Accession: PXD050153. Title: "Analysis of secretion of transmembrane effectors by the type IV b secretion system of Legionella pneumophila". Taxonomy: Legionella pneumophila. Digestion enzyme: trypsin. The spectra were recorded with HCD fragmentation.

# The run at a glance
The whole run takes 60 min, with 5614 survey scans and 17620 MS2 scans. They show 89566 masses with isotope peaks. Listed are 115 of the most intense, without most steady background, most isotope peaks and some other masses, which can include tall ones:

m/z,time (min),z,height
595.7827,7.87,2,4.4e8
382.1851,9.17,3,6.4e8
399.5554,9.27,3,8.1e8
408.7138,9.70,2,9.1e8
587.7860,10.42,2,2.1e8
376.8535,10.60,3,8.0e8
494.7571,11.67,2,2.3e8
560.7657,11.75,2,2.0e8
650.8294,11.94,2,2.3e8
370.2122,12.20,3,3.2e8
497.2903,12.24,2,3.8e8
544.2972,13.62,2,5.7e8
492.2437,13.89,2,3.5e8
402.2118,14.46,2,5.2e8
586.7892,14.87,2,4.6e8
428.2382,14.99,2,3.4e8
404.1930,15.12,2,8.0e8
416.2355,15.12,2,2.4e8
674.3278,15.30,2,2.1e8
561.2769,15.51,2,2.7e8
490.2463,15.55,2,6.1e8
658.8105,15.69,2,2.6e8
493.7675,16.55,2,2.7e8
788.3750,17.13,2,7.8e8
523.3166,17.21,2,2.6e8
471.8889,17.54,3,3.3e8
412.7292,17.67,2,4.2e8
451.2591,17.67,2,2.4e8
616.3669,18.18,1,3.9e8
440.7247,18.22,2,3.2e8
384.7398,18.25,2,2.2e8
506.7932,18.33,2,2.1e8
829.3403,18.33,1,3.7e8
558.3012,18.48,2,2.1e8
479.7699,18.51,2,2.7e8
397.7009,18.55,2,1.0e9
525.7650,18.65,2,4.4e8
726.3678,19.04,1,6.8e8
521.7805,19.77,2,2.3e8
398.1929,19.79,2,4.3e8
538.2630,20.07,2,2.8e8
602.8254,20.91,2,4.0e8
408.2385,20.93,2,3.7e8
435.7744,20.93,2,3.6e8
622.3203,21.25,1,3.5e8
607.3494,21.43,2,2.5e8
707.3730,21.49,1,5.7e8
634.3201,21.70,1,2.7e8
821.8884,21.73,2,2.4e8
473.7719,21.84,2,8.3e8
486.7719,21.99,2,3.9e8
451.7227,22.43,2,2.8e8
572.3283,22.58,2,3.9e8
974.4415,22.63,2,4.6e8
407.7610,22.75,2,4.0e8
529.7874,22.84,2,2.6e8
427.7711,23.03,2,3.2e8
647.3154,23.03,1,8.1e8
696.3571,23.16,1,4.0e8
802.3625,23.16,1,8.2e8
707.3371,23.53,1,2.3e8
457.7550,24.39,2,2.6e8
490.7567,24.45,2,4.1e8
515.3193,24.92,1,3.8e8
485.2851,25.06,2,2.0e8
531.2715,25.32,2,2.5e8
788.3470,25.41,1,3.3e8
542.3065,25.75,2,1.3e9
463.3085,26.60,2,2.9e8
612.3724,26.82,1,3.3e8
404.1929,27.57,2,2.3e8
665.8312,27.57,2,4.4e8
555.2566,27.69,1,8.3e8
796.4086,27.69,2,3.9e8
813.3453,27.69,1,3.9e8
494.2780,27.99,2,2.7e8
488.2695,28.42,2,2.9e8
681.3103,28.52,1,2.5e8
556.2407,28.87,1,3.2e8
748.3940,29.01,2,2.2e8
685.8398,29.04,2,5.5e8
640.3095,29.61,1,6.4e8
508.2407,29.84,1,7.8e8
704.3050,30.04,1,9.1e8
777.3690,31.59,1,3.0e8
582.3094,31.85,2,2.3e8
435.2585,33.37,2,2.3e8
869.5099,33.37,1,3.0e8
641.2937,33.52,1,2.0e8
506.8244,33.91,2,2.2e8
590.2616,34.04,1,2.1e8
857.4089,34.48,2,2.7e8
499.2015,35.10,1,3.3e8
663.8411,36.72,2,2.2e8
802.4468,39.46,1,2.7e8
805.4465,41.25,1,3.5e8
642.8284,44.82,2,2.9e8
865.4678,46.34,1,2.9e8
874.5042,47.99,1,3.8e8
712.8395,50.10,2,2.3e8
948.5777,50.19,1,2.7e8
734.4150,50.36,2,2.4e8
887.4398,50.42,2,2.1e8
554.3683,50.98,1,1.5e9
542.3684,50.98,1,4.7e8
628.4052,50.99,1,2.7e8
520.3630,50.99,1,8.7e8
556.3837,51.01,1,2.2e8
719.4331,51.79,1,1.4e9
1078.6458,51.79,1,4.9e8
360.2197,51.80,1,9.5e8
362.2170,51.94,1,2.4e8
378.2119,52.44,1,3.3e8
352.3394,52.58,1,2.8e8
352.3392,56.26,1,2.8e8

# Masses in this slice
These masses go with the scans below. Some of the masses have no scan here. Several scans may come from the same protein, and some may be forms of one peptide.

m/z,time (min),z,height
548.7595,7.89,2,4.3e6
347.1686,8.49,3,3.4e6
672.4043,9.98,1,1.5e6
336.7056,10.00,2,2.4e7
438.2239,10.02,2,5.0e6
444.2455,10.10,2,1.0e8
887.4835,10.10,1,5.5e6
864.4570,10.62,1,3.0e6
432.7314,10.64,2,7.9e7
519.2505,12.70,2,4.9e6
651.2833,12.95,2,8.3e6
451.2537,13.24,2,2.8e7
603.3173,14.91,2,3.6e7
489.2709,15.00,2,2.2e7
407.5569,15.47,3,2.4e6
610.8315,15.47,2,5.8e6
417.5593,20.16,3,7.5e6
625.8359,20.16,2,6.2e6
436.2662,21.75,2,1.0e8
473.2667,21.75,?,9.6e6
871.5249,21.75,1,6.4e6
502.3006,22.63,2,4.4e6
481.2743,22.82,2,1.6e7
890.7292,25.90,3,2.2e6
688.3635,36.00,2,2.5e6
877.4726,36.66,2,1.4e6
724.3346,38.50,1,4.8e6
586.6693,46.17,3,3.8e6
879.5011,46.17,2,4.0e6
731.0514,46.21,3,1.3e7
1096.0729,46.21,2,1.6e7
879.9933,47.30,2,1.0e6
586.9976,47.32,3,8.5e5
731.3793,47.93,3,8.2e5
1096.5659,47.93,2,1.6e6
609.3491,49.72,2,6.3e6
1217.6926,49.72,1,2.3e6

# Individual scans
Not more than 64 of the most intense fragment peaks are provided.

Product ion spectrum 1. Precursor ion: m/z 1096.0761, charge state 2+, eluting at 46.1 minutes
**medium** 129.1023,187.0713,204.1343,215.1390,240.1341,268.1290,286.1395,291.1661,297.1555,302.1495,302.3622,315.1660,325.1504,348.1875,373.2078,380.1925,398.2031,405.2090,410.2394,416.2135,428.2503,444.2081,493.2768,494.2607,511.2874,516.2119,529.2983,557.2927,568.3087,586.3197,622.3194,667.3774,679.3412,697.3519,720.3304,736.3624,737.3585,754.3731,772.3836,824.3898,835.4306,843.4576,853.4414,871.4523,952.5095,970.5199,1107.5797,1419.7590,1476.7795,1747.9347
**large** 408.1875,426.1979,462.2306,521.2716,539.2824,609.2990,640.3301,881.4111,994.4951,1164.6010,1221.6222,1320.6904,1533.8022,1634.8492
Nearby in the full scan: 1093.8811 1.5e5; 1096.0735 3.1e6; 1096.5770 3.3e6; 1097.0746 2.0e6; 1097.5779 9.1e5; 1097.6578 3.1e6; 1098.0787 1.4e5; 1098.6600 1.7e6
Candidate sequences:
1. EGVGTITGGVVGGLLGSQFGGGSGK (confidence 99%)
Peak annotations: 129.1023 y1-H2O+ | 187.0713 b2+ | 204.1343 y2+ | 215.1390 int TI | 268.1290 b3-H2O+ | 286.1395 b3+ | 291.1661 y3+ | 315.1660 int GVGT | 325.1504 b4-H2O+ | 348.1875 y4+ | 373.2078 int GTIT | 405.2090 y5+ | 416.2135 a5+ | 426.1979 b5-H2O+ | 444.2081 b5+ | 462.2306 y6+ | 529.2983 a6+ | 539.2824 b6-H2O+ | 557.2927 b6+ | 609.2990 y7+ | 640.3301 b7-H2O+ | 697.3519 b8-H2O+ | 720.3304 y8-NH3+ | 737.3585 y8+ | 754.3731 b9-H2O+ | 772.3836 b9+ | 824.3898 y9+ | 843.4576 a10+ | 853.4414 b10-H2O+ | 871.4523 b10+ | 881.4111 y10+ | 952.5095 b11-H2O+ | 970.5199 b11+ | 994.4951 y11+ | 1107.5797 y12+ | 1164.6010 y13+ | 1221.6222 y14+ | 1320.6904 y15+ | 1419.7590 y16+ | 1476.7795 y17+ | 1533.8022 y18+ | 1634.8492 y19+ | 1747.9347 y20+

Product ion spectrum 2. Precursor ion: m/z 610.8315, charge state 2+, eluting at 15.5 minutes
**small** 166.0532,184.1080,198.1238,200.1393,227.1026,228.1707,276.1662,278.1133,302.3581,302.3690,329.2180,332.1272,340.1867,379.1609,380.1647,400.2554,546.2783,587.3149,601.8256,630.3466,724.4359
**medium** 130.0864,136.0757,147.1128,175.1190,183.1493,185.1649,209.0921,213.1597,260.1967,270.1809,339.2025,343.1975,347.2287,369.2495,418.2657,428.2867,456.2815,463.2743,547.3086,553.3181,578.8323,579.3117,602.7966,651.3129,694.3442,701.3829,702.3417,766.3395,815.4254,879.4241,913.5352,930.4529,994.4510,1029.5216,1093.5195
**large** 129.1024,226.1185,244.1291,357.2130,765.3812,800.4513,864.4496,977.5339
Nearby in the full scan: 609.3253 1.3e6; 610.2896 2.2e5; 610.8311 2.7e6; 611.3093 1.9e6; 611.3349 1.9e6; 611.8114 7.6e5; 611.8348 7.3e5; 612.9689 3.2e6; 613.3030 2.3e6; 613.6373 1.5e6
Candidate sequences:
1. DKLVAM[+15.9949]EASLK (confidence 99%)
Peak annotations: 129.1024 y1-H2O+ | 130.0864 y1-NH3+ | 147.1128 y1+ | 185.1649 int LV-CO | 213.1597 int LV | 226.1185 b2-H2O+ | 227.1026 b2-NH3+ | 244.1291 b2+ | 260.1967 y2+ | 329.2180 a3+ | 339.2025 b3-H2O+ | 340.1867 b3-NH3+ | 347.2287 y3+ | 357.2130 b3+ | 400.2554 y4-H2O+ | 418.2657 y4+ | 428.2867 a4+ | 456.2815 b4+ | 547.3086 y5+ | 553.3181 y10++ | 578.8323 prec-CH4SO++ | 601.8256 prec-H2O++ | 630.3466 y6-CH4SO+ | 694.3442 y6+ | 701.3829 y7-CH4SO+ | 765.3812 y7+ | 800.4513 y8-CH4SO+ | 864.4496 y8+ | 913.5352 y9-CH4SO+ | 977.5339 y9+

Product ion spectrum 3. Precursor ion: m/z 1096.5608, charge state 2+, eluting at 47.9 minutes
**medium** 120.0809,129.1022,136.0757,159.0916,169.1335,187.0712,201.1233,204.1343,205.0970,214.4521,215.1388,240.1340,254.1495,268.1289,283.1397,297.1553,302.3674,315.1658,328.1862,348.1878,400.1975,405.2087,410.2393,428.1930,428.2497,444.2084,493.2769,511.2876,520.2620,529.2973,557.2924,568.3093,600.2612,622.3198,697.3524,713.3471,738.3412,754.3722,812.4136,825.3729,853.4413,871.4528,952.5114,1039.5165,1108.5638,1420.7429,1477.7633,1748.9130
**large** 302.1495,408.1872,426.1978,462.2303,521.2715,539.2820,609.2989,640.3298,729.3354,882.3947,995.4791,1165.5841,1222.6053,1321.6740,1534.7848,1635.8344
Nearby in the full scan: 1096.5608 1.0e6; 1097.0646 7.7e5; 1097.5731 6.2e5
Against scan 1, the neutral mass is about 0.97 Da heavier. Recurring here: that scan's b5+, b6+, b10+, y2+, y4+, y5+, y6+ and y7+. Moved by the same mass: that scan's y8+ to 738.3412, y9+ to 825.3729, y10+ to 882.3947, y11+ to 995.4791, y12+ to 1108.5638.
Candidate sequences:
1. EGVGTITGGVVGGLLGSQ[+0.9840]FGGGSGK (confidence 99%)
Peak annotations: 120.0809 imm. F | 129.1022 y1-H2O+ | 187.0712 b2+ | 204.1343 y2+ | 205.0970 int FG | 215.1388 int TI | 268.1289 b3-H2O+ | 315.1658 int GVGT | 348.1878 y4+ | 405.2087 y5+ | 426.1978 b5-H2O+ | 444.2084 b5+ | 462.2303 y6+ | 529.2973 a6+ | 539.2820 b6-H2O+ | 557.2924 b6+ | 609.2989 y7+ | 640.3298 b7-H2O+ | 697.3524 b8-H2O+ | 738.3412 y8+ | 754.3722 b9-H2O+ | 825.3729 y9+ | 853.4413 b10-H2O+ | 871.4528 b10+ | 882.3947 y10+ | 952.5114 b11-H2O+ | 995.4791 y11+ | 1108.5638 y12+ | 1165.5841 y13+ | 1222.6053 y14+ | 1321.6740 y15+ | 1420.7429 y16+ | 1477.7633 y17+ | 1534.7848 y18+ | 1635.8344 y19+ | 1748.9130 y20+

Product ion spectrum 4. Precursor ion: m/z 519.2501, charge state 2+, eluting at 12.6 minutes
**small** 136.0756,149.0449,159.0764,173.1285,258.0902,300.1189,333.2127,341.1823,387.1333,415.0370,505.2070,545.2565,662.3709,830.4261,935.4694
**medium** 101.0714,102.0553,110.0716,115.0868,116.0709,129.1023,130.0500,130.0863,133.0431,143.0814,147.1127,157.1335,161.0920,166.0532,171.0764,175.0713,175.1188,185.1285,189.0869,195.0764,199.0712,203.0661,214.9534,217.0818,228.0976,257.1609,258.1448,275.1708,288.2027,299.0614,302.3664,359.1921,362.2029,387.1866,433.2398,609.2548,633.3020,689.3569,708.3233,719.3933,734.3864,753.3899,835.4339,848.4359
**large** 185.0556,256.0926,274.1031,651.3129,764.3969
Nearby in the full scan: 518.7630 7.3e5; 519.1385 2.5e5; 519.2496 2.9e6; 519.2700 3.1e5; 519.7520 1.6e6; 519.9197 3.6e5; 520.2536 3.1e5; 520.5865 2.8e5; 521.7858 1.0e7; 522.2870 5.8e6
Candidate sequences:
1. DSAIMSASQK (confidence 99%)
Peak annotations: 101.0714 imm. Q | 129.1023 y1-H2O+ | 130.0863 y1-NH3+ | 147.1127 y1+ | 157.1335 int AI-CO | 159.0764 int SA | 175.0713 a2+ | 185.0556 b2-H2O+ | 185.1285 int AI | 203.0661 b2+ | 256.0926 b3-H2O+ | 257.1609 y2-H2O+ | 258.1448 y2-NH3+ | 274.1031 b3+ | 275.1708 y2+ | 359.1921 a4+ | 362.2029 y3+ | 387.1866 b4+ | 433.2398 y4+ | 633.3020 y6-H2O+ | 651.3129 y6+ | 764.3969 y7+ | 835.4339 y8+

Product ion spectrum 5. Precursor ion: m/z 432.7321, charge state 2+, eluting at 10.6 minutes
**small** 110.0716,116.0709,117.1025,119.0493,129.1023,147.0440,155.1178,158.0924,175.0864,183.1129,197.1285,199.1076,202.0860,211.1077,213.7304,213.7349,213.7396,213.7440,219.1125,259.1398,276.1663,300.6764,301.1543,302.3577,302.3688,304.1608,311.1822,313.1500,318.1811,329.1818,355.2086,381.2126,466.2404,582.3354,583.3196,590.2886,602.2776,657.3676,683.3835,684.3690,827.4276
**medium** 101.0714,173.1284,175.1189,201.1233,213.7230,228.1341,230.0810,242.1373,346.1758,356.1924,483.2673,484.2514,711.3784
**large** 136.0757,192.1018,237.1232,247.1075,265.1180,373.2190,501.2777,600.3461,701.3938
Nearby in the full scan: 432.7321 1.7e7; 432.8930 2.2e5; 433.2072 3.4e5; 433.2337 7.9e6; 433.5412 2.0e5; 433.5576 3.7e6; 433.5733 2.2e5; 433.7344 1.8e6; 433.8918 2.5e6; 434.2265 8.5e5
Candidate sequences:
1. YTVQPTR (confidence 99%)
Peak annotations: 101.0714 imm. Q | 136.0757 imm. Y | 158.0924 y1-NH3+ | 173.1284 int TV-CO | 175.1189 y1+ | 183.1129 int TV-H2O | 199.1076 int PT | 201.1233 int TV | 228.1341 int VQ | 237.1232 a2+ | 242.1373 y4-H2O++ | 247.1075 b2-H2O+ | 259.1398 y2-NH3+ | 265.1180 b2+ | 276.1663 y2+ | 300.6764 y5++ | 329.1818 int TVQ | 346.1758 b3-H2O+ | 355.2086 y3-H2O+ | 356.1924 y3-NH3+ | 373.2190 y3+ | 483.2673 y4-H2O+ | 484.2514 y4-NH3+ | 501.2777 y4+ | 582.3354 y5-H2O+ | 583.3196 y5-NH3+ | 600.3461 y5+ | 683.3835 y6-H2O+ | 684.3690 y6-NH3+ | 701.3938 y6+

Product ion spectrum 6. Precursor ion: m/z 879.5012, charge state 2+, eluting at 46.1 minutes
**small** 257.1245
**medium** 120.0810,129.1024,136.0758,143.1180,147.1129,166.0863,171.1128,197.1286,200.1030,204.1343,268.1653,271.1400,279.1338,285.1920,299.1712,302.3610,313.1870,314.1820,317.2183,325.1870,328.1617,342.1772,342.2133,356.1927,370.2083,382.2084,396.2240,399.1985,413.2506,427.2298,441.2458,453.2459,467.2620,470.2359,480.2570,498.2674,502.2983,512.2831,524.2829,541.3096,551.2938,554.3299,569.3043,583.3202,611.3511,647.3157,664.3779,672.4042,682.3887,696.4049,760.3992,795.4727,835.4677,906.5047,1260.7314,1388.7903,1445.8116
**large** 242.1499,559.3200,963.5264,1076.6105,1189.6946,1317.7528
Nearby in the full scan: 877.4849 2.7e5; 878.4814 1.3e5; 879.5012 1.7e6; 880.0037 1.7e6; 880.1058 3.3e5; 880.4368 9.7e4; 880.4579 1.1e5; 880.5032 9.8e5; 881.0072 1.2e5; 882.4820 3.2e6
Candidate sequences:
1. VAAAGAGALLGAYLGGQIGK (confidence 99%)
Peak annotations: 129.1024 y1-H2O+ | 136.0758 imm. Y | 143.1180 a2+ | 147.1129 y1+ | 171.1128 b2+ | 200.1030 int AAG | 204.1343 y2+ | 242.1499 b3+ | 257.1245 int AGAG | 271.1400 int AAAG | 285.1920 a4+ | 299.1712 int GQI | 313.1870 b4+ | 317.2183 y3+ | 342.2133 a5+ | 356.1927 int LGGQ | 370.2083 b5+ | 413.2506 a6+ | 441.2458 b6+ | 480.2570 b7-H2O+ | 498.2674 b7+ | 502.2983 y5+ | 541.3096 a8+ | 551.2938 b8-H2O+ | 559.3200 y6+ | 569.3043 b8+ | 664.3779 b9-H2O+ | 672.4042 y7+ | 682.3887 b9+ | 795.4727 b10+ | 835.4677 y8+ | 906.5047 y9+ | 963.5264 y10+ | 1076.6105 y11+ | 1189.6946 y12+ | 1260.7314 y13+ | 1317.7528 y14+ | 1388.7903 y15+ | 1445.8116 y16+

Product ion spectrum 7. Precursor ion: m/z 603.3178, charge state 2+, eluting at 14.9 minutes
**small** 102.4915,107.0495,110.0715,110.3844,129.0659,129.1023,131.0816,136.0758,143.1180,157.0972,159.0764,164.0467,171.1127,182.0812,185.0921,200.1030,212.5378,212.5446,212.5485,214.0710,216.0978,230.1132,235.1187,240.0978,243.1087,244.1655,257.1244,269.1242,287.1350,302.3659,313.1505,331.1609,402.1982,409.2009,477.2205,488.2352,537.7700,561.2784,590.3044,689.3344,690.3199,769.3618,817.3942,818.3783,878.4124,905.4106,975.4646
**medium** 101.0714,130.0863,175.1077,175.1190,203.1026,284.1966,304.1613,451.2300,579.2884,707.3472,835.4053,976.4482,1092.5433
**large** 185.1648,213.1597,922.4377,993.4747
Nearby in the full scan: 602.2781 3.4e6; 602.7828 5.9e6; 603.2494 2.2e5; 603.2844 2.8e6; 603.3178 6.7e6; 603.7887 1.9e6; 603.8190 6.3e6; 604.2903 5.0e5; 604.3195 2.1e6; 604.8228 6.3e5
Candidate sequences:
1. IVASQQQFER (confidence 99%)
Peak annotations: 101.0714 imm. Q | 131.0816 int AS-CO | 143.1180 int VA-CO | 159.0764 int AS | 171.1127 int VA | 175.1190 y1+ | 185.1648 a2+ | 213.1597 b2+ | 216.0978 int SQ | 257.1244 int QQ | 284.1966 b3+ | 287.1350 y2-NH3+ | 304.1613 y2+ | 409.2009 y6-H2O++ | 451.2300 y3+ | 488.2352 y8-H2O++ | 537.7700 y9-H2O++ | 561.2784 y4-H2O+ | 579.2884 y4+ | 689.3344 y5-H2O+ | 690.3199 y5-NH3+ | 707.3472 y5+ | 817.3942 y6-H2O+ | 818.3783 y6-NH3+ | 835.4053 y6+ | 905.4106 y7-NH3+ | 922.4377 y7+ | 975.4646 y8-H2O+ | 976.4482 y8-NH3+ | 993.4747 y8+ | 1092.5433 y9+

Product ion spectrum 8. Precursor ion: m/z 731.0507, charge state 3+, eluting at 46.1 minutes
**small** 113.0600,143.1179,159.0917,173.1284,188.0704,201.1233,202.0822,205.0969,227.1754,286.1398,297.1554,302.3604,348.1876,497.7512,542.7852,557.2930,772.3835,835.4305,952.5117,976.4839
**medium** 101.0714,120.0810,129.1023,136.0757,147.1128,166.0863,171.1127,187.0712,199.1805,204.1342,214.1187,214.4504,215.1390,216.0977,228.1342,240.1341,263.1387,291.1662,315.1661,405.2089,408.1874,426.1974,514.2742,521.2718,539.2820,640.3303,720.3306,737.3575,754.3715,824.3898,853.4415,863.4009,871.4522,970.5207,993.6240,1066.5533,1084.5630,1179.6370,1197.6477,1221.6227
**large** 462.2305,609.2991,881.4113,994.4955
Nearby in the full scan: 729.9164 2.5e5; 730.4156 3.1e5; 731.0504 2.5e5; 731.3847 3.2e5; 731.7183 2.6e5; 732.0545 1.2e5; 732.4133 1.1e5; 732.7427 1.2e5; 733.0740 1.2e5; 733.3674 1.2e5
The same neutral mass as scan 1, in a different charge state and at about the same time. Recurring here: that scan's y5+, y6+, y7+, y8+, y9+, y10+, y11+ and y14+.
Candidate sequences:
1. EGVGTITGGVVGGLLGSQFGGGSGK (confidence 99%)
Peak annotations: 101.0714 imm. Q | 120.0810 imm. F | 129.1023 y1-H2O+ | 143.1179 int GL-CO | 147.1128 y1+ | 166.0863 y4-NH3++ | 171.1127 int GL | 187.0712 b2+ | 199.1805 int LL-CO | 202.0822 int GGS | 204.1342 y2+ | 205.0969 int FG | 214.1187 int GVG | 215.1390 int TI | 216.0977 int SQ | 227.1754 int LL | 228.1342 int GGL | 286.1398 b3+ | 291.1662 y3+ | 315.1661 int GVGT | 348.1876 y4+ | 405.2089 y5+ | 426.1974 b5-H2O+ | 462.2305 y6+ | 497.7512 y11++ | 539.2820 b6-H2O+ | 557.2930 b6+ | 609.2991 y7+ | 640.3303 b7-H2O+ | 720.3306 y8-NH3+ | 737.3575 y8+ | 754.3715 b9-H2O+ | 772.3835 b9+ | 824.3898 y9+ | 853.4415 b10-H2O+ | 863.4009 y10-H2O+ | 871.4522 b10+ | 881.4113 y10+ | 952.5117 b11-H2O+ | 970.5207 b11+ | 976.4839 y11-H2O+ | 994.4955 y11+ | 1066.5533 b13-H2O+ | 1084.5630 b13+ | 1179.6370 b14-H2O+ | 1197.6477 b14+ | 1221.6227 y14+

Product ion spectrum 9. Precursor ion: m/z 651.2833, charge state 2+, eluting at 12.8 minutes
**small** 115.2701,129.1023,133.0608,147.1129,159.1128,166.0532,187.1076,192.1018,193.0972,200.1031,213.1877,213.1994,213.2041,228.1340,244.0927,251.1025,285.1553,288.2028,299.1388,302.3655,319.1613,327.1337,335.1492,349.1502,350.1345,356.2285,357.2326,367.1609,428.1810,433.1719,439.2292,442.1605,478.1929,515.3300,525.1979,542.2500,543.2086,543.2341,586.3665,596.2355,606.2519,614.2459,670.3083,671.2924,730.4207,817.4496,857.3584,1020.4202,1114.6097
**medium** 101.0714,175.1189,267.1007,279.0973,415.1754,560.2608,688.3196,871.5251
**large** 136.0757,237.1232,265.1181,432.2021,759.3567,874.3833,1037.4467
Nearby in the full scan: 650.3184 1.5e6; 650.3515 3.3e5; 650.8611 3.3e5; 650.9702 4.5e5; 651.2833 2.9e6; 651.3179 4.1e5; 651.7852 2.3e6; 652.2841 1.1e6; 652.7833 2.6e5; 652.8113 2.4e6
Candidate sequences:
1. TYYN[+0.9840]AQQPC[+57.0215]R (confidence 99%)
Peak annotations: 101.0714 imm. Q | 136.0757 imm. Y | 175.1189 y1+ | 200.1031 int AQ | 237.1232 a2+ | 251.1025 int YN[+0.9840]-CO | 265.1181 b2+ | 279.0973 int YN[+0.9840] | 299.1388 int YY-CO | 327.1337 int YY | 335.1492 y2+ | 350.1345 int YN[+0.9840]A | 415.1754 y3-NH3+ | 428.1810 b3+ | 432.2021 y3+ | 442.1605 int YYN[+0.9840] | 478.1929 int YN[+0.9840]AQ | 525.1979 b4-H2O+ | 542.2500 y4-H2O+ | 543.2086 b4+ | 543.2341 y4-NH3+ | 560.2608 y4+ | 596.2355 b5-H2O+ | 614.2459 b5+ | 671.2924 y5-NH3+ | 688.3196 y5+ | 759.3567 y6+ | 857.3584 y7-NH3+ | 874.3833 y7+ | 1020.4202 y8-NH3+ | 1037.4467 y8+

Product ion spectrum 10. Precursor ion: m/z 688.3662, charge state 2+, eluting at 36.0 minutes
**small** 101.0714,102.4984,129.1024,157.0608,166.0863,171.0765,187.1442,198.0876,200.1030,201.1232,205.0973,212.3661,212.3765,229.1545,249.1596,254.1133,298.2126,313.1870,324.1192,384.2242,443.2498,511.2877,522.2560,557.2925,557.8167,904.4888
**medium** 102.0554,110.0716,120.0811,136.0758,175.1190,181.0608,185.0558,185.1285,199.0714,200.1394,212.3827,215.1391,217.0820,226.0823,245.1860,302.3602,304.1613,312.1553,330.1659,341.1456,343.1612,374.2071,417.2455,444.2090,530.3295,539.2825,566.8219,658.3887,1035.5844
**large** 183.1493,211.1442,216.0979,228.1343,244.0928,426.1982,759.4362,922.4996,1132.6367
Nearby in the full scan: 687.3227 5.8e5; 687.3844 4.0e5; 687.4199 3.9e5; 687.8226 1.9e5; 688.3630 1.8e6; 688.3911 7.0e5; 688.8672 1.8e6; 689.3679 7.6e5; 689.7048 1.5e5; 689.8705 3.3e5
Candidate sequences:
1. NEPIYTQLLER (confidence 99%)
Peak annotations: 101.0714 imm. Q | 102.0554 imm. E | 136.0758 imm. Y | 175.1190 y1+ | 183.1493 int PI-CO | 211.1442 int PI | 216.0979 a2+ | 226.0823 b2-H2O+ | 244.0928 b2+ | 304.1613 y2+ | 324.1192 b3-NH3+ | 341.1456 b3+ | 374.2071 int PIY | 417.2455 y3+ | 530.3295 y4+ | 557.8167 y9-H2O++ | 566.8219 y9++ | 658.3887 y5+ | 759.4362 y6+ | 904.4888 y7-H2O+ | 922.4996 y7+ | 1035.5844 y8+ | 1132.6367 y9+

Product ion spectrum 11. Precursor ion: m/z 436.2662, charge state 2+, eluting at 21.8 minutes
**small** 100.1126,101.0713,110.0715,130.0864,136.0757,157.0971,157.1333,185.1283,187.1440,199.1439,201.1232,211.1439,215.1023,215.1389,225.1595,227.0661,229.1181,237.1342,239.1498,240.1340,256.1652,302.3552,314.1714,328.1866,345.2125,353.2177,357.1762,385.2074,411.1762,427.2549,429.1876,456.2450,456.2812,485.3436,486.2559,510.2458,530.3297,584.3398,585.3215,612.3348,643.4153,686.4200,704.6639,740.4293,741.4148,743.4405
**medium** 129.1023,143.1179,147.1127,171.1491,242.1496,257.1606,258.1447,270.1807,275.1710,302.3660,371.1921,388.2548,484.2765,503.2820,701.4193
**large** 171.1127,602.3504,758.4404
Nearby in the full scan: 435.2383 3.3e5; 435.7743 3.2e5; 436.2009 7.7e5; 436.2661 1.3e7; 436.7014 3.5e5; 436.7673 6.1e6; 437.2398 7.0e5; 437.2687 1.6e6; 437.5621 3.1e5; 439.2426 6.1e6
Candidate sequences:
1. IGVVDLQK (confidence 99%)
Peak annotations: 101.0713 imm. Q | 129.1023 y1-H2O+ | 130.0864 y1-NH3+ | 143.1179 a2+ | 147.1127 y1+ | 157.0971 int GV | 171.1127 b2+ | 171.1491 int VV-CO | 199.1439 int VV | 201.1232 int DL-CO | 215.1023 int VD | 229.1181 int DL | 242.1496 int LQ | 256.1652 int GVV | 257.1606 y2-H2O+ | 258.1447 y2-NH3+ | 270.1807 b3+ | 275.1710 y2+ | 314.1714 int VVD | 328.1866 int VDL | 357.1762 int DLQ | 371.1921 int GVVD | 388.2548 y3+ | 427.2549 int VVDL | 456.2450 int VDLQ | 456.2812 a5+ | 484.2765 b5+ | 486.2559 y4-NH3+ | 503.2820 y4+ | 584.3398 y5-H2O+ | 585.3215 y5-NH3+ | 602.3504 y5+ | 701.4193 y6+ | 740.4293 y7-H2O+ | 741.4148 y7-NH3+ | 758.4404 y7+

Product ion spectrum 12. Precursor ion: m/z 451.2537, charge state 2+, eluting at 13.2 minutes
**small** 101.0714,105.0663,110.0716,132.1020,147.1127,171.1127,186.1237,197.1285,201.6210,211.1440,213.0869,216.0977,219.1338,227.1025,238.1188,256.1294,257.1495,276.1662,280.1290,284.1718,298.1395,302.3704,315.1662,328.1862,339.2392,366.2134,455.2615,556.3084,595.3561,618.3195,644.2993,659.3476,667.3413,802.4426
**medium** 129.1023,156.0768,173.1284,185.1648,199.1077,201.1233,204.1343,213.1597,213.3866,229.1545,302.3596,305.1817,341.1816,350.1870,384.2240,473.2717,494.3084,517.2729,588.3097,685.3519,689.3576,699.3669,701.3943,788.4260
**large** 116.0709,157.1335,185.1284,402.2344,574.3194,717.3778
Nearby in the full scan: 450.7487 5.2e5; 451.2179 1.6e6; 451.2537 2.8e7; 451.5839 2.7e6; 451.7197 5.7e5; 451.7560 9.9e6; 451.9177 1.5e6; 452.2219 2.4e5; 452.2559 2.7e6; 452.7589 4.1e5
Candidate sequences:
1. ALE[+14.0157]TAPTGK (confidence 90%)
Peak annotations: 129.1023 y1-H2O+ | 147.1127 y1+ | 157.1335 a2+ | 171.1127 int PT-CO | 185.1284 b2+ | 186.1237 y2-H2O+ | 199.1077 int PT | 201.6210 y4++ | 204.1343 y2+ | 229.1545 int LE[+14.0157]-CO | 238.1188 int PTG-H2O | 256.1294 int PTG | 257.1495 int LE[+14.0157] | 305.1817 y3+ | 328.1862 b3+ | 350.1870 y7-H2O++ | 384.2240 y4-H2O+ | 402.2344 y4+ | 455.2615 y5-H2O+ | 473.2717 y5+ | 556.3084 y6-H2O+ | 574.3194 y6+ | 699.3669 y7-H2O+ | 717.3778 y7+

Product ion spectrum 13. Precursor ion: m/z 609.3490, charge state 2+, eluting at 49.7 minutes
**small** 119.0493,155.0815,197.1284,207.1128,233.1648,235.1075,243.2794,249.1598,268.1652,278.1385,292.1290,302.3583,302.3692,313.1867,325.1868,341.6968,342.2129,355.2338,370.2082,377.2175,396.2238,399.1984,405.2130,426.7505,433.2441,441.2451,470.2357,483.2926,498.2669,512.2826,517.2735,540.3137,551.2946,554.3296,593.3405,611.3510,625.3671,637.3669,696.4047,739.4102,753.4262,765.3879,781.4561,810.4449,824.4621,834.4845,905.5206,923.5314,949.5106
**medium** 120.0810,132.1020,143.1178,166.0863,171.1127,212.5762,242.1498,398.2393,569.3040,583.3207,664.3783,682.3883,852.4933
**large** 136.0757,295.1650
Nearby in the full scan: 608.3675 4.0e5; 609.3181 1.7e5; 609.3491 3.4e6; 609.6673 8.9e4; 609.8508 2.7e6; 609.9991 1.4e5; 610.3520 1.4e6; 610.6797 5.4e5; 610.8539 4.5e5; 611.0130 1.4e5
Compared with scan 6, the neutral mass is about 540.30 Da lighter. Shared peaks include scan 6's b2+, b3+, b4+, b5+, b6+, b7+, b8+ and b9+. Moved by the same mass: that scan's y7+ to 132.1020 (y1+ here), y8+ to 295.1650 (y2+ here).
Candidate sequences:
1. VAAAGAGALLGAYL (confidence 99%)
Peak annotations: 132.1020 y1+ | 136.0757 imm. Y | 143.1178 a2+ | 171.1127 b2+ | 207.1128 int AY-CO | 235.1075 int AY | 242.1498 b3+ | 292.1290 int GAY | 295.1650 y2+ | 313.1867 b4+ | 342.2129 a5+ | 355.2338 int GALL | 370.2082 b5+ | 405.2130 y4-H2O+ | 441.2451 b6+ | 498.2669 b7+ | 551.2946 b8-H2O+ | 569.3040 b8+ | 664.3783 b9-H2O+ | 682.3883 b9+ | 834.4845 b11-H2O+ | 852.4933 b11+ | 923.5314 b12+

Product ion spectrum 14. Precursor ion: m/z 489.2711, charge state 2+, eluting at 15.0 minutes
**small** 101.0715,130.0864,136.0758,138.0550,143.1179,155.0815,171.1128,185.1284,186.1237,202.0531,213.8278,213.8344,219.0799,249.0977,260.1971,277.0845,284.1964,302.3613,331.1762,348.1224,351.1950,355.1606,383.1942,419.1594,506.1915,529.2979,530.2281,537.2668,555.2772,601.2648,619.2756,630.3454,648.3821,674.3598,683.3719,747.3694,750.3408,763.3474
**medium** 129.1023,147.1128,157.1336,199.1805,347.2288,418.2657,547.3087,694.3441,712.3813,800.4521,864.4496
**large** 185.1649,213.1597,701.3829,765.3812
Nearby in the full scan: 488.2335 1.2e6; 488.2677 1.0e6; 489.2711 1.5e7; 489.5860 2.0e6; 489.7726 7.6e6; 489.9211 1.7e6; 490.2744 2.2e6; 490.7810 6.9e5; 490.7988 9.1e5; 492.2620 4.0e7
Against scan 2, this peptide measures about 243.12 Da lighter. Recurring here: that scan's y1+, y2+, y3+, y4+, y5+, y6+, y7+ and y8+. Moved by the same mass: that scan's b4+ to 213.1597 (b2+ here).
Candidate sequences:
1. LVAM[+15.9949]EASLK (confidence 99%)
Peak annotations: 129.1023 y1-H2O+ | 130.0864 y1-NH3+ | 143.1179 int VA-CO | 147.1128 y1+ | 171.1128 int VA | 185.1649 a2+ | 213.1597 b2+ | 219.0799 int AM[+15.9949] | 260.1971 y2+ | 277.0845 int M[+15.9949]E | 284.1964 b3+ | 347.2288 y3+ | 348.1224 int AM[+15.9949]E | 351.1950 y7-CH4SO++ | 383.1942 y7++ | 418.2657 y4+ | 419.1594 int AM[+15.9949]EA | 529.2979 y5-H2O+ | 547.3087 y5+ | 630.3454 y6-CH4SO+ | 694.3441 y6+ | 701.3829 y7-CH4SO+ | 747.3694 y7-H2O+ | 765.3812 y7+ | 800.4521 y8-CH4SO+ | 864.4496 y8+

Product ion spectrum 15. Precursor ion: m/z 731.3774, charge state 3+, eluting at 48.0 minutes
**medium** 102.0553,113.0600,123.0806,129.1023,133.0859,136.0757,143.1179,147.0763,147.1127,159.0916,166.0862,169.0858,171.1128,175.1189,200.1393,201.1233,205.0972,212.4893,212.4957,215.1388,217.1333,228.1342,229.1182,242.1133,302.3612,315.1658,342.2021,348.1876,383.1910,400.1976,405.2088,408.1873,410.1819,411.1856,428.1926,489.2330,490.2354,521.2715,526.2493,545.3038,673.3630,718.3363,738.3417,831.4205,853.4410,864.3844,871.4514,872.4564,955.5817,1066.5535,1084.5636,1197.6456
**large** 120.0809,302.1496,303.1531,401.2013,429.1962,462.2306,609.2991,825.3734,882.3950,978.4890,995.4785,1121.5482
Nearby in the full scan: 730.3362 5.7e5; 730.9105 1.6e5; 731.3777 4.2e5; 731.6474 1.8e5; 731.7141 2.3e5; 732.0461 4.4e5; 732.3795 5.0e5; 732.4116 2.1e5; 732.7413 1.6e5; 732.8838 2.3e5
Same neutral mass as scan 3, at another charge and at about the same time. Recurring here: scan 3's y4+, y5+, y6+, y7+, y8+, y9+, y10+ and y11+.
Candidate sequences:
1. EGVGTITGGVVGGLLGSQ[+0.9840]FGGGSGK (confidence 90%)
Peak annotations: 102.0553 a1+ | 120.0809 imm. F | 129.1023 y1-H2O+ | 147.1127 y1+ | 166.0862 y4-NH3++ | 228.1342 int GGL | 315.1658 int GVGT | 348.1876 y4+ | 405.2088 y5+ | 462.2306 y6+ | 489.2330 y11-H2O++ | 609.2991 y7+ | 738.3417 y8+ | 825.3734 y9+ | 853.4410 b10-H2O+ | 864.3844 y10-H2O+ | 871.4514 b10+ | 882.3950 y10+ | 995.4785 y11+ | 1066.5535 b13-H2O+ | 1084.5636 b13+ | 1197.6456 b14+

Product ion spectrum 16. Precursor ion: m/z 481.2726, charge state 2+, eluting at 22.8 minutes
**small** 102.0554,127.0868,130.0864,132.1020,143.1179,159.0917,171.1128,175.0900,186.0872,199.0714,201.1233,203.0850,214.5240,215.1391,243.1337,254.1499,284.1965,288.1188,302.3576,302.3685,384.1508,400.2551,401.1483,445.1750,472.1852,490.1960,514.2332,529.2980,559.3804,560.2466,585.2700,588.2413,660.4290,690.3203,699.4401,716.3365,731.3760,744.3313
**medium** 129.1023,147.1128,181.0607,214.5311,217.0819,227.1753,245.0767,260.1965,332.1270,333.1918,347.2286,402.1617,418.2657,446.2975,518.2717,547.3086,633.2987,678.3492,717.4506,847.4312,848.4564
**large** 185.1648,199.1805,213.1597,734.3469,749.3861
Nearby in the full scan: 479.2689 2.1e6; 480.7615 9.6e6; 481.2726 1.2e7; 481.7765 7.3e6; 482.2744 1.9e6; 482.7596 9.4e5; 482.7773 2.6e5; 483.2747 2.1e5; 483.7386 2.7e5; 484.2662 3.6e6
Relative to scan 14, this peptide measures about 16.00 Da lighter. The peaks in common include that scan's b2+, b3+, y1+, y2+, y3+, y4+ and y5+. Shifted by that mass: that scan's y6+ to 678.3492, y7+ to 749.3861, y8+ to 848.4564.
Candidate sequences:
1. LVAMEASLK (confidence 99%)
Peak annotations: 102.0554 imm. E | 129.1023 y1-H2O+ | 130.0864 y1-NH3+ | 143.1179 int VA-CO | 147.1128 y1+ | 171.1128 int VA | 175.0900 int AM-CO | 185.1648 a2+ | 201.1233 y4-NH3++ | 203.0850 int AM | 213.1597 b2+ | 260.1965 y2+ | 284.1965 b3+ | 288.1188 int EAS | 332.1270 int AME | 347.2286 y3+ | 400.2551 y4-H2O+ | 418.2657 y4+ | 529.2980 y5-H2O+ | 547.3086 y5+ | 678.3492 y6+ | 731.3760 y7-H2O+ | 749.3861 y7+ | 848.4564 y8+
Probable co-eluting peptide: LITDGQWK [z=2] - 227.1753 b2+ | 333.1918 y2+ | 518.2717 y4+ | 633.2987 y5+ | 734.3469 y6+ | 847.4312 y7+

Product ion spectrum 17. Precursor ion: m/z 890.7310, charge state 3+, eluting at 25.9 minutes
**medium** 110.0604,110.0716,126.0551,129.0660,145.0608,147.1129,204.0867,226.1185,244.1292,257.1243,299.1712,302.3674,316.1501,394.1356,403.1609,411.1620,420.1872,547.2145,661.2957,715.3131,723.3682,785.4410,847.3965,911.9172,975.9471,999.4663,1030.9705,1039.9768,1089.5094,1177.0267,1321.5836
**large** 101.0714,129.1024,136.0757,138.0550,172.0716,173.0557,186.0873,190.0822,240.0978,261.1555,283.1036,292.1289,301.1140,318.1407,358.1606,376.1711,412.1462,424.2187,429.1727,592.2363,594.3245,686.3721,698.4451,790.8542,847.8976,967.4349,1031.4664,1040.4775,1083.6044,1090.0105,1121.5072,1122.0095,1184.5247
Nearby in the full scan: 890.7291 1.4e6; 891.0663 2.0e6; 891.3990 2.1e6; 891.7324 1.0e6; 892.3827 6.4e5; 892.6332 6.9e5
Candidate sequences:
1. DGQQYQQELSTAHNEAM[+15.9949]EGLYNK (confidence 99%)
Peak annotations: 101.0714 imm. Q | 110.0716 imm. H | 129.1024 y1-H2O+ | 136.0757 imm. Y | 145.0608 a2+ | 147.1129 y1+ | 173.0557 b2+ | 186.0873 int GQ | 244.1292 y2-NH3+ | 257.1243 int QQ | 261.1555 y2+ | 283.1036 b3-H2O+ | 292.1289 int QY | 301.1140 b3+ | 411.1620 b4-H2O+ | 412.1462 b4-NH3+ | 420.1872 int QQY | 424.2187 y3+ | 429.1727 b4+ | 592.2363 b5+ | 594.3245 y5+ | 661.2957 y11++ | 723.3682 y6+ | 790.8542 y14++ | 847.3965 y15++ | 847.8976 y15++ isotope | 911.9172 y16++ | 967.4349 y17-NH3++ | 975.9471 y17++ | 1030.9705 y18-H2O++ | 1031.4664 y18-NH3++ | 1039.9768 y18++ | 1040.4775 y18++ isotope | 1089.5094 y19-CH4SO++ | 1090.0105 y19-CH4SO++ isotope | 1121.5072 y19++ | 1122.0095 y19++ isotope | 1177.0267 y20-NH3++ | 1184.5247 y10+ | 1321.5836 y11+

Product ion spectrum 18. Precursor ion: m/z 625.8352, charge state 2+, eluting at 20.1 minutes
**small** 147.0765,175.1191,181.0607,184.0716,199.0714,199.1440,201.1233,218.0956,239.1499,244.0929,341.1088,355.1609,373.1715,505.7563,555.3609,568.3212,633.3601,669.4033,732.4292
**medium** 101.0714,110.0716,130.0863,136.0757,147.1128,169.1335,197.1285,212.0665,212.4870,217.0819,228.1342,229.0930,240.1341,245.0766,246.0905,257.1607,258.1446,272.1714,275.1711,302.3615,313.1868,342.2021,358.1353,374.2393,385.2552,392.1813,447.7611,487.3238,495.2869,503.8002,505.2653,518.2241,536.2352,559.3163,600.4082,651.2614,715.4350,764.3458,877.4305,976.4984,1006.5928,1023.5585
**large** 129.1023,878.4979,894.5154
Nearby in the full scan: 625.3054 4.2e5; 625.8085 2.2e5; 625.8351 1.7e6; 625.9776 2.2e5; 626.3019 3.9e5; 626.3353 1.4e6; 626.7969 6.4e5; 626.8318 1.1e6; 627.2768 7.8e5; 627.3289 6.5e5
Candidate sequences:
1. DEKYDIIVQK (confidence 99%)
Peak annotations: 101.0714 imm. Q | 129.1023 y1-H2O+ | 130.0863 y1-NH3+ | 136.0757 imm. Y | 147.1128 y1+ | 217.0819 a2+ | 228.1342 int VQ | 245.0766 b2+ | 257.1607 y2-H2O+ | 258.1446 y2-NH3+ | 275.1711 y2+ | 342.2021 int DII | 355.1609 b3-H2O+ | 373.1715 b3+ | 374.2393 y3+ | 392.1813 int YDI | 487.3238 y4+ | 495.2869 y8-NH3++ | 503.8002 y8++ | 505.2653 int YDII | 518.2241 b4-H2O+ | 536.2352 b4+ | 559.3163 y9-H2O++ | 568.3212 y9++ | 600.4082 y5+ | 651.2614 b5+ | 715.4350 y6+ | 764.3458 b6+ | 877.4305 b7+ | 878.4979 y7+ | 976.4984 b8+ | 1006.5928 y8+
Probable co-eluting peptide: NNEPQNGLLPR [z=2] - 175.1191 y1+ | 229.0930 b2+ | 272.1714 y2+ | 358.1353 b3+ | 385.2552 y3+ | 555.3609 y5+ | 669.4033 y6+ | 894.5154 y8+ | 1023.5585 y9+

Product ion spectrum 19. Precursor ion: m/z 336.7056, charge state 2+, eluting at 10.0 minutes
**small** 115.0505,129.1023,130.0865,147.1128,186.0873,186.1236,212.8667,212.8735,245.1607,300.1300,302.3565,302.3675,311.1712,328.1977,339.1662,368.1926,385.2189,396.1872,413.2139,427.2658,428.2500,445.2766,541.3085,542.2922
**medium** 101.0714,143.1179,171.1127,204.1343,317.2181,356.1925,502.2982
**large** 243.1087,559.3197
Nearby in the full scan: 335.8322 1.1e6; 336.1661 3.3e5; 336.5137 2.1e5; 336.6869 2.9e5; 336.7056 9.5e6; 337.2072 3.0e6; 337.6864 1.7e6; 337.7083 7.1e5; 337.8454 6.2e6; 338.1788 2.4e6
Relative to scan 6, the neutral mass is about 1085.59 Da lighter. The peaks in common include that scan's y1+, y2+, y3+, y5+ and y6+.
Candidate sequences:
1. LGGQIGK (confidence 99%)
Peak annotations: 101.0714 imm. Q | 115.0505 int GG | 129.1023 y1-H2O+ | 130.0865 y1-NH3+ | 143.1179 a2+ | 147.1128 y1+ | 171.1127 b2+ | 186.0873 int GQ | 186.1236 y2-H2O+ | 204.1343 y2+ | 243.1087 int GGQ | 317.2181 y3+ | 328.1977 a4+ | 339.1662 b4-NH3+ | 356.1925 b4+ | 427.2658 y4-H2O+ | 428.2500 y4-NH3+ | 445.2766 y4+ | 502.2982 y5+ | 542.2922 y6-NH3+ | 559.3197 y6+

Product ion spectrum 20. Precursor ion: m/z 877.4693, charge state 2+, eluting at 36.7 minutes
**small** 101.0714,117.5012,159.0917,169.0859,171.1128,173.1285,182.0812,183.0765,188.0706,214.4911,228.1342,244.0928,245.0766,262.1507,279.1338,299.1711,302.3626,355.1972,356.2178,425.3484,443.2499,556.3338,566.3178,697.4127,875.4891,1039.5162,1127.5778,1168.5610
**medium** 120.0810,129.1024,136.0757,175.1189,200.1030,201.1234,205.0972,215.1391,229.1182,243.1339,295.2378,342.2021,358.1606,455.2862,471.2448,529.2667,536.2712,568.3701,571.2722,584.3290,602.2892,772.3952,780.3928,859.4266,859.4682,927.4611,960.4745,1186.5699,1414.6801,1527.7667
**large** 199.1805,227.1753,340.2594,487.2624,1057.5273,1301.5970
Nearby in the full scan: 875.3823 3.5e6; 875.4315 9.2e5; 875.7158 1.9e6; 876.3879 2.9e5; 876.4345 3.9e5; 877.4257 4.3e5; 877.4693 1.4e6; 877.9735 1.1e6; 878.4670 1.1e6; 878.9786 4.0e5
Candidate sequences:
1. ILLLDEPTSGIDPQSR (confidence 99%)
Peak annotations: 101.0714 imm. Q | 171.1128 int GI | 175.1189 y1+ | 199.1805 a2+ | 201.1234 int LD-CO | 227.1753 b2+ | 229.1182 int LD | 245.0766 int DE | 262.1507 y2+ | 340.2594 b3+ | 342.2021 int LLD | 358.1606 int LDE | 455.2862 int LLLD | 471.2448 int LLDE | 487.2624 y4+ | 529.2667 y10++ | 568.3701 b5+ | 571.2722 int PTSGID | 602.2892 y5+ | 697.4127 b6+ | 772.3952 y7+ | 859.4266 y8+ | 960.4745 y9+ | 1039.5162 y10-H2O+ | 1057.5273 y10+ | 1168.5610 y11-H2O+ | 1186.5699 y11+ | 1301.5970 y12+ | 1414.6801 y13+ | 1527.7667 y14+

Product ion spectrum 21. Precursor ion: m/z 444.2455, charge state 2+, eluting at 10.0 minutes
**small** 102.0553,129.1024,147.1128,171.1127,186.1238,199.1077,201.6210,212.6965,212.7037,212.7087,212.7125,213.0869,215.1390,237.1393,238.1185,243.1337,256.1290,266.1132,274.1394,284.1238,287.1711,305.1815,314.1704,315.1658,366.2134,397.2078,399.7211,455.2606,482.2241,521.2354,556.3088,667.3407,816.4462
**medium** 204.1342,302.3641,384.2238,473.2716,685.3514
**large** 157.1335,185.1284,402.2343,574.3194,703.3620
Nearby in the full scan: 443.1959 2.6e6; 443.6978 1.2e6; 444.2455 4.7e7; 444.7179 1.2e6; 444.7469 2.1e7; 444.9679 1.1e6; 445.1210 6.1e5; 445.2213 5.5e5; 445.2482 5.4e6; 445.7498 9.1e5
Against scan 12, this peptide measures about 14.02 Da lighter. Shared peaks include scan 12's b2+, y1+, y2+, y3+, y4+, y4++, y5+ and y6+. Shifted by that mass: scan 12's b3+ to 314.1704, y7+ to 703.3620.
Candidate sequences:
1. ALETAPTGK (confidence 99%)
Peak annotations: 102.0553 imm. E | 129.1024 y1-H2O+ | 147.1128 y1+ | 157.1335 a2+ | 171.1127 int PT-CO | 185.1284 b2+ | 186.1238 y2-H2O+ | 199.1077 int PT | 201.6210 y4++ | 204.1342 y2+ | 215.1390 int LE-CO | 237.1393 y5++ | 238.1185 int PTG-H2O | 243.1337 int LE | 256.1290 int PTG | 287.1711 y3-H2O+ | 305.1815 y3+ | 314.1704 b3+ | 384.2238 y4-H2O+ | 397.2078 b4-H2O+ | 399.7211 y8-H2O++ | 402.2343 y4+ | 455.2606 y5-H2O+ | 473.2716 y5+ | 556.3088 y6-H2O+ | 574.3194 y6+ | 685.3514 y7-H2O+ | 703.3620 y7+ | 816.4462 y8+

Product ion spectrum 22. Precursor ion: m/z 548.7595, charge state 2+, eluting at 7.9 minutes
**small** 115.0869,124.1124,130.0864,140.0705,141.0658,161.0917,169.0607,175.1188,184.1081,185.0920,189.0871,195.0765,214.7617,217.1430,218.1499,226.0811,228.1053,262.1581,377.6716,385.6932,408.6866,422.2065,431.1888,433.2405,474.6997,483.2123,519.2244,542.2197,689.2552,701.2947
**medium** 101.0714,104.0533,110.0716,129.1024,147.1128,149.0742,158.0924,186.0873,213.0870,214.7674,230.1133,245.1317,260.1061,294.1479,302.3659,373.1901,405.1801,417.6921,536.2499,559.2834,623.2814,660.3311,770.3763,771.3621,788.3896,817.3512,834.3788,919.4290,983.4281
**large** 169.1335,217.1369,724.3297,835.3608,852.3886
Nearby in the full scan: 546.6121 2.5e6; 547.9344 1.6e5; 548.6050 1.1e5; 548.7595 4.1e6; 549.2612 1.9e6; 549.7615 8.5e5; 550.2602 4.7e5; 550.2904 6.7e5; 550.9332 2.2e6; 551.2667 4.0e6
Candidate sequences:
1. IMQTSNQM[+15.9949]K (confidence 99%)
Peak annotations: 101.0714 imm. Q | 104.0533 imm. M | 129.1024 y1-H2O+ | 130.0864 y1-NH3+ | 147.1128 y1+ | 161.0917 int TS-CO | 189.0871 int TS | 217.1369 a2+ | 230.1133 int QT | 245.1317 b2+ | 260.1061 int MQ | 294.1479 y2+ | 373.1901 b3+ | 405.1801 y3-NH3+ | 417.6921 y7-H2O++ | 422.2065 y3+ | 431.1888 int QTSN | 483.2123 y8-H2O++ | 519.2244 y4-NH3+ | 536.2499 y4+ | 559.2834 y5-CH4SO+ | 623.2814 y5+ | 660.3311 y6-CH4SO+ | 724.3297 y6+ | 788.3896 y7-CH4SO+ | 834.3788 y7-H2O+ | 835.3608 y7-NH3+ | 852.3886 y7+ | 919.4290 y8-CH4SO+ | 983.4281 y8+

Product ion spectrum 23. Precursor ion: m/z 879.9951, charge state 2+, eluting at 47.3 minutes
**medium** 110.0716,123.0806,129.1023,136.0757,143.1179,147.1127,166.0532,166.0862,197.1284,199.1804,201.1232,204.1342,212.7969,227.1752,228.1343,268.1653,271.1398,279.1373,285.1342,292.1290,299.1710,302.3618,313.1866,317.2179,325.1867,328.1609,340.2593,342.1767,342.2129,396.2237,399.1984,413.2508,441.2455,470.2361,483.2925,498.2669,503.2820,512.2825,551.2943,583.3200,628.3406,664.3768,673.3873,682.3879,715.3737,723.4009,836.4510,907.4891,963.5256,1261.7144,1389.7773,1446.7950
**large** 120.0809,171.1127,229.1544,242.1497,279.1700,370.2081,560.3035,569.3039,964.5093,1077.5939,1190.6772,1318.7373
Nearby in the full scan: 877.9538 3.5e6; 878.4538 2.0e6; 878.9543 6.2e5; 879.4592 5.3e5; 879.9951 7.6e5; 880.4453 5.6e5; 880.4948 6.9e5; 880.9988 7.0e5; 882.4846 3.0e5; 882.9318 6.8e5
Relative to scan 6, this peptide measures about 0.99 Da heavier. Shared peaks include scan 6's b5+, b6+, b7+, b8+, b9+, y1+, y2+ and y3+. Moved by the same mass: that scan's y5+ to 503.2820, y6+ to 560.3035, y7+ to 673.3873, y8+ to 836.4510, y9+ to 907.4891.
Candidate sequences:
1. VAAAGAGALLGAYLGGQ[+0.9840]IGK (confidence 98%)
Peak annotations: 129.1023 y1-H2O+ | 136.0757 imm. Y | 143.1179 a2+ | 147.1127 y1+ | 171.1127 b2+ | 199.1804 int LL-CO | 204.1342 y2+ | 227.1752 int LL | 228.1343 int LGG | 242.1497 b3+ | 271.1398 int AAAG | 292.1290 int GAY | 313.1866 b4+ | 317.2179 y3+ | 342.2129 a5+ | 370.2081 b5+ | 413.2508 a6+ | 441.2455 b6+ | 498.2669 b7+ | 503.2820 y5+ | 551.2943 b8-H2O+ | 560.3035 y6+ | 569.3039 b8+ | 664.3768 b9-H2O+ | 673.3873 y7+ | 682.3879 b9+ | 836.4510 y8+ | 907.4891 y9+ | 964.5093 y10+ | 1077.5939 y11+ | 1190.6772 y12+ | 1261.7144 y13+ | 1318.7373 y14+ | 1389.7773 y15+ | 1446.7950 y16+

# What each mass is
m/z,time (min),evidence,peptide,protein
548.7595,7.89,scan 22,IMQTSNQM[+15.9949]K,skp
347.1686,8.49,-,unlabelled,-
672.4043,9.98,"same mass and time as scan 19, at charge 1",LGGQIGK,Glycine zipper 2TM domain-containing protein (A0A2S6F1K9)
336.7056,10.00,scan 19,LGGQIGK,Glycine zipper 2TM domain-containing protein (A0A2S6F1K9)
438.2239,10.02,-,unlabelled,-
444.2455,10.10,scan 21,ALETAPTGK,Glycine zipper 2TM domain-containing protein (A0A2S6F1K9)
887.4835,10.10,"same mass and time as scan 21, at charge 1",ALETAPTGK,Glycine zipper 2TM domain-containing protein (A0A2S6F1K9)
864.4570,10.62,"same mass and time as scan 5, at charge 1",YTVQPTR,Glycine zipper 2TM domain-containing protein (A0A2S6F1K9)
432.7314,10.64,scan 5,YTVQPTR,Glycine zipper 2TM domain-containing protein (A0A2S6F1K9)
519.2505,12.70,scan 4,DSAIMSASQK,skp
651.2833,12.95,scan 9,TYYN[+0.9840]AQQPC[+57.0215]R,Glycine zipper 2TM domain-containing protein (A0A2S6F1K9)
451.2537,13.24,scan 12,ALE[+14.0157]TAPTGK,Glycine zipper 2TM domain-containing protein (A0A2S6F1K9)
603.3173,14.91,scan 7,IVASQQQFER,skp
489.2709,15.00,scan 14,LVAM[+15.9949]EASLK,skp
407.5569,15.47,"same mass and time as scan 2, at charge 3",DKLVAM[+15.9949]EASLK,skp
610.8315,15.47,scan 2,DKLVAM[+15.9949]EASLK,skp
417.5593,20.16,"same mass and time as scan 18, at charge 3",DEKYDIIVQK,skp
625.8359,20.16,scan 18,DEKYDIIVQK,skp
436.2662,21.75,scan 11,IGVVDLQK,skp
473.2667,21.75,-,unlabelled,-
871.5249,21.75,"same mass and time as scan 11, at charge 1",IGVVDLQK,skp
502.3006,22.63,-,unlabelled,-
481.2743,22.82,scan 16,LVAMEASLK,skp
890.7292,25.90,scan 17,DGQQYQQELSTAHNEAM[+15.9949]EGLYNK,skp
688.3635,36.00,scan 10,NEPIYTQLLER,H(+)/Cl(-) exchange transporter ClcA (A0A2S6EYB8)
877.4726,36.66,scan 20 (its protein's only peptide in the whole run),ILLLDEPTSGIDPQSR,ABC transporter ATP-binding protein (A0AAN5PHI1) (rests on one peptide)
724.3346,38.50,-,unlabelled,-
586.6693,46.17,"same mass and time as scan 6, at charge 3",VAAAGAGALLGAYLGGQIGK,Glycine zipper 2TM domain-containing protein (A0A2S6F1K9)
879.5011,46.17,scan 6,VAAAGAGALLGAYLGGQIGK,Glycine zipper 2TM domain-containing protein (A0A2S6F1K9)
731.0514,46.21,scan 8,EGVGTITGGVVGGLLGSQFGGGSGK,Glycine zipper 2TM domain-containing protein (A0A2S6F1K9)
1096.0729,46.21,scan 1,EGVGTITGGVVGGLLGSQFGGGSGK,Glycine zipper 2TM domain-containing protein (A0A2S6F1K9)
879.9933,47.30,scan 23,VAAAGAGALLGAYLGGQ[+0.9840]IGK,Glycine zipper 2TM domain-containing protein (A0A2S6F1K9)
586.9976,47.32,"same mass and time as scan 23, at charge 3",VAAAGAGALLGAYLGGQ[+0.9840]IGK,Glycine zipper 2TM domain-containing protein (A0A2S6F1K9)
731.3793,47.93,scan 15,EGVGTITGGVVGGLLGSQ[+0.9840]FGGGSGK,Glycine zipper 2TM domain-containing protein (A0A2S6F1K9)
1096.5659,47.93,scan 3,EGVGTITGGVVGGLLGSQ[+0.9840]FGGGSGK,Glycine zipper 2TM domain-containing protein (A0A2S6F1K9)
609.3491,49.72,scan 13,VAAAGAGALLGAYL,Glycine zipper 2TM domain-containing protein (A0A2S6F1K9)
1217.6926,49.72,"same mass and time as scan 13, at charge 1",VAAAGAGALLGAYL,Glycine zipper 2TM domain-containing protein (A0A2S6F1K9)

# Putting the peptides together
- Scans 1, 3, 5, 6, 8, 9, 12, 13, 15, 19, 21 and 23: 7 peptides of Glycine zipper 2TM domain-containing protein (C3928_04420, A0A2S6F1K9). These scans cover residues 24-68, 81-89 and 102-118 of its 149 residues.
- Scans 2, 4, 7, 11, 14, 16, 17, 18 and 22: 8 peptides of OmpH family outer membrane protein (skp, A0A128SPV2). These scans cover residues 27-43, 58-68, 77-86, 93-125 and 136-145 of its 166 residues.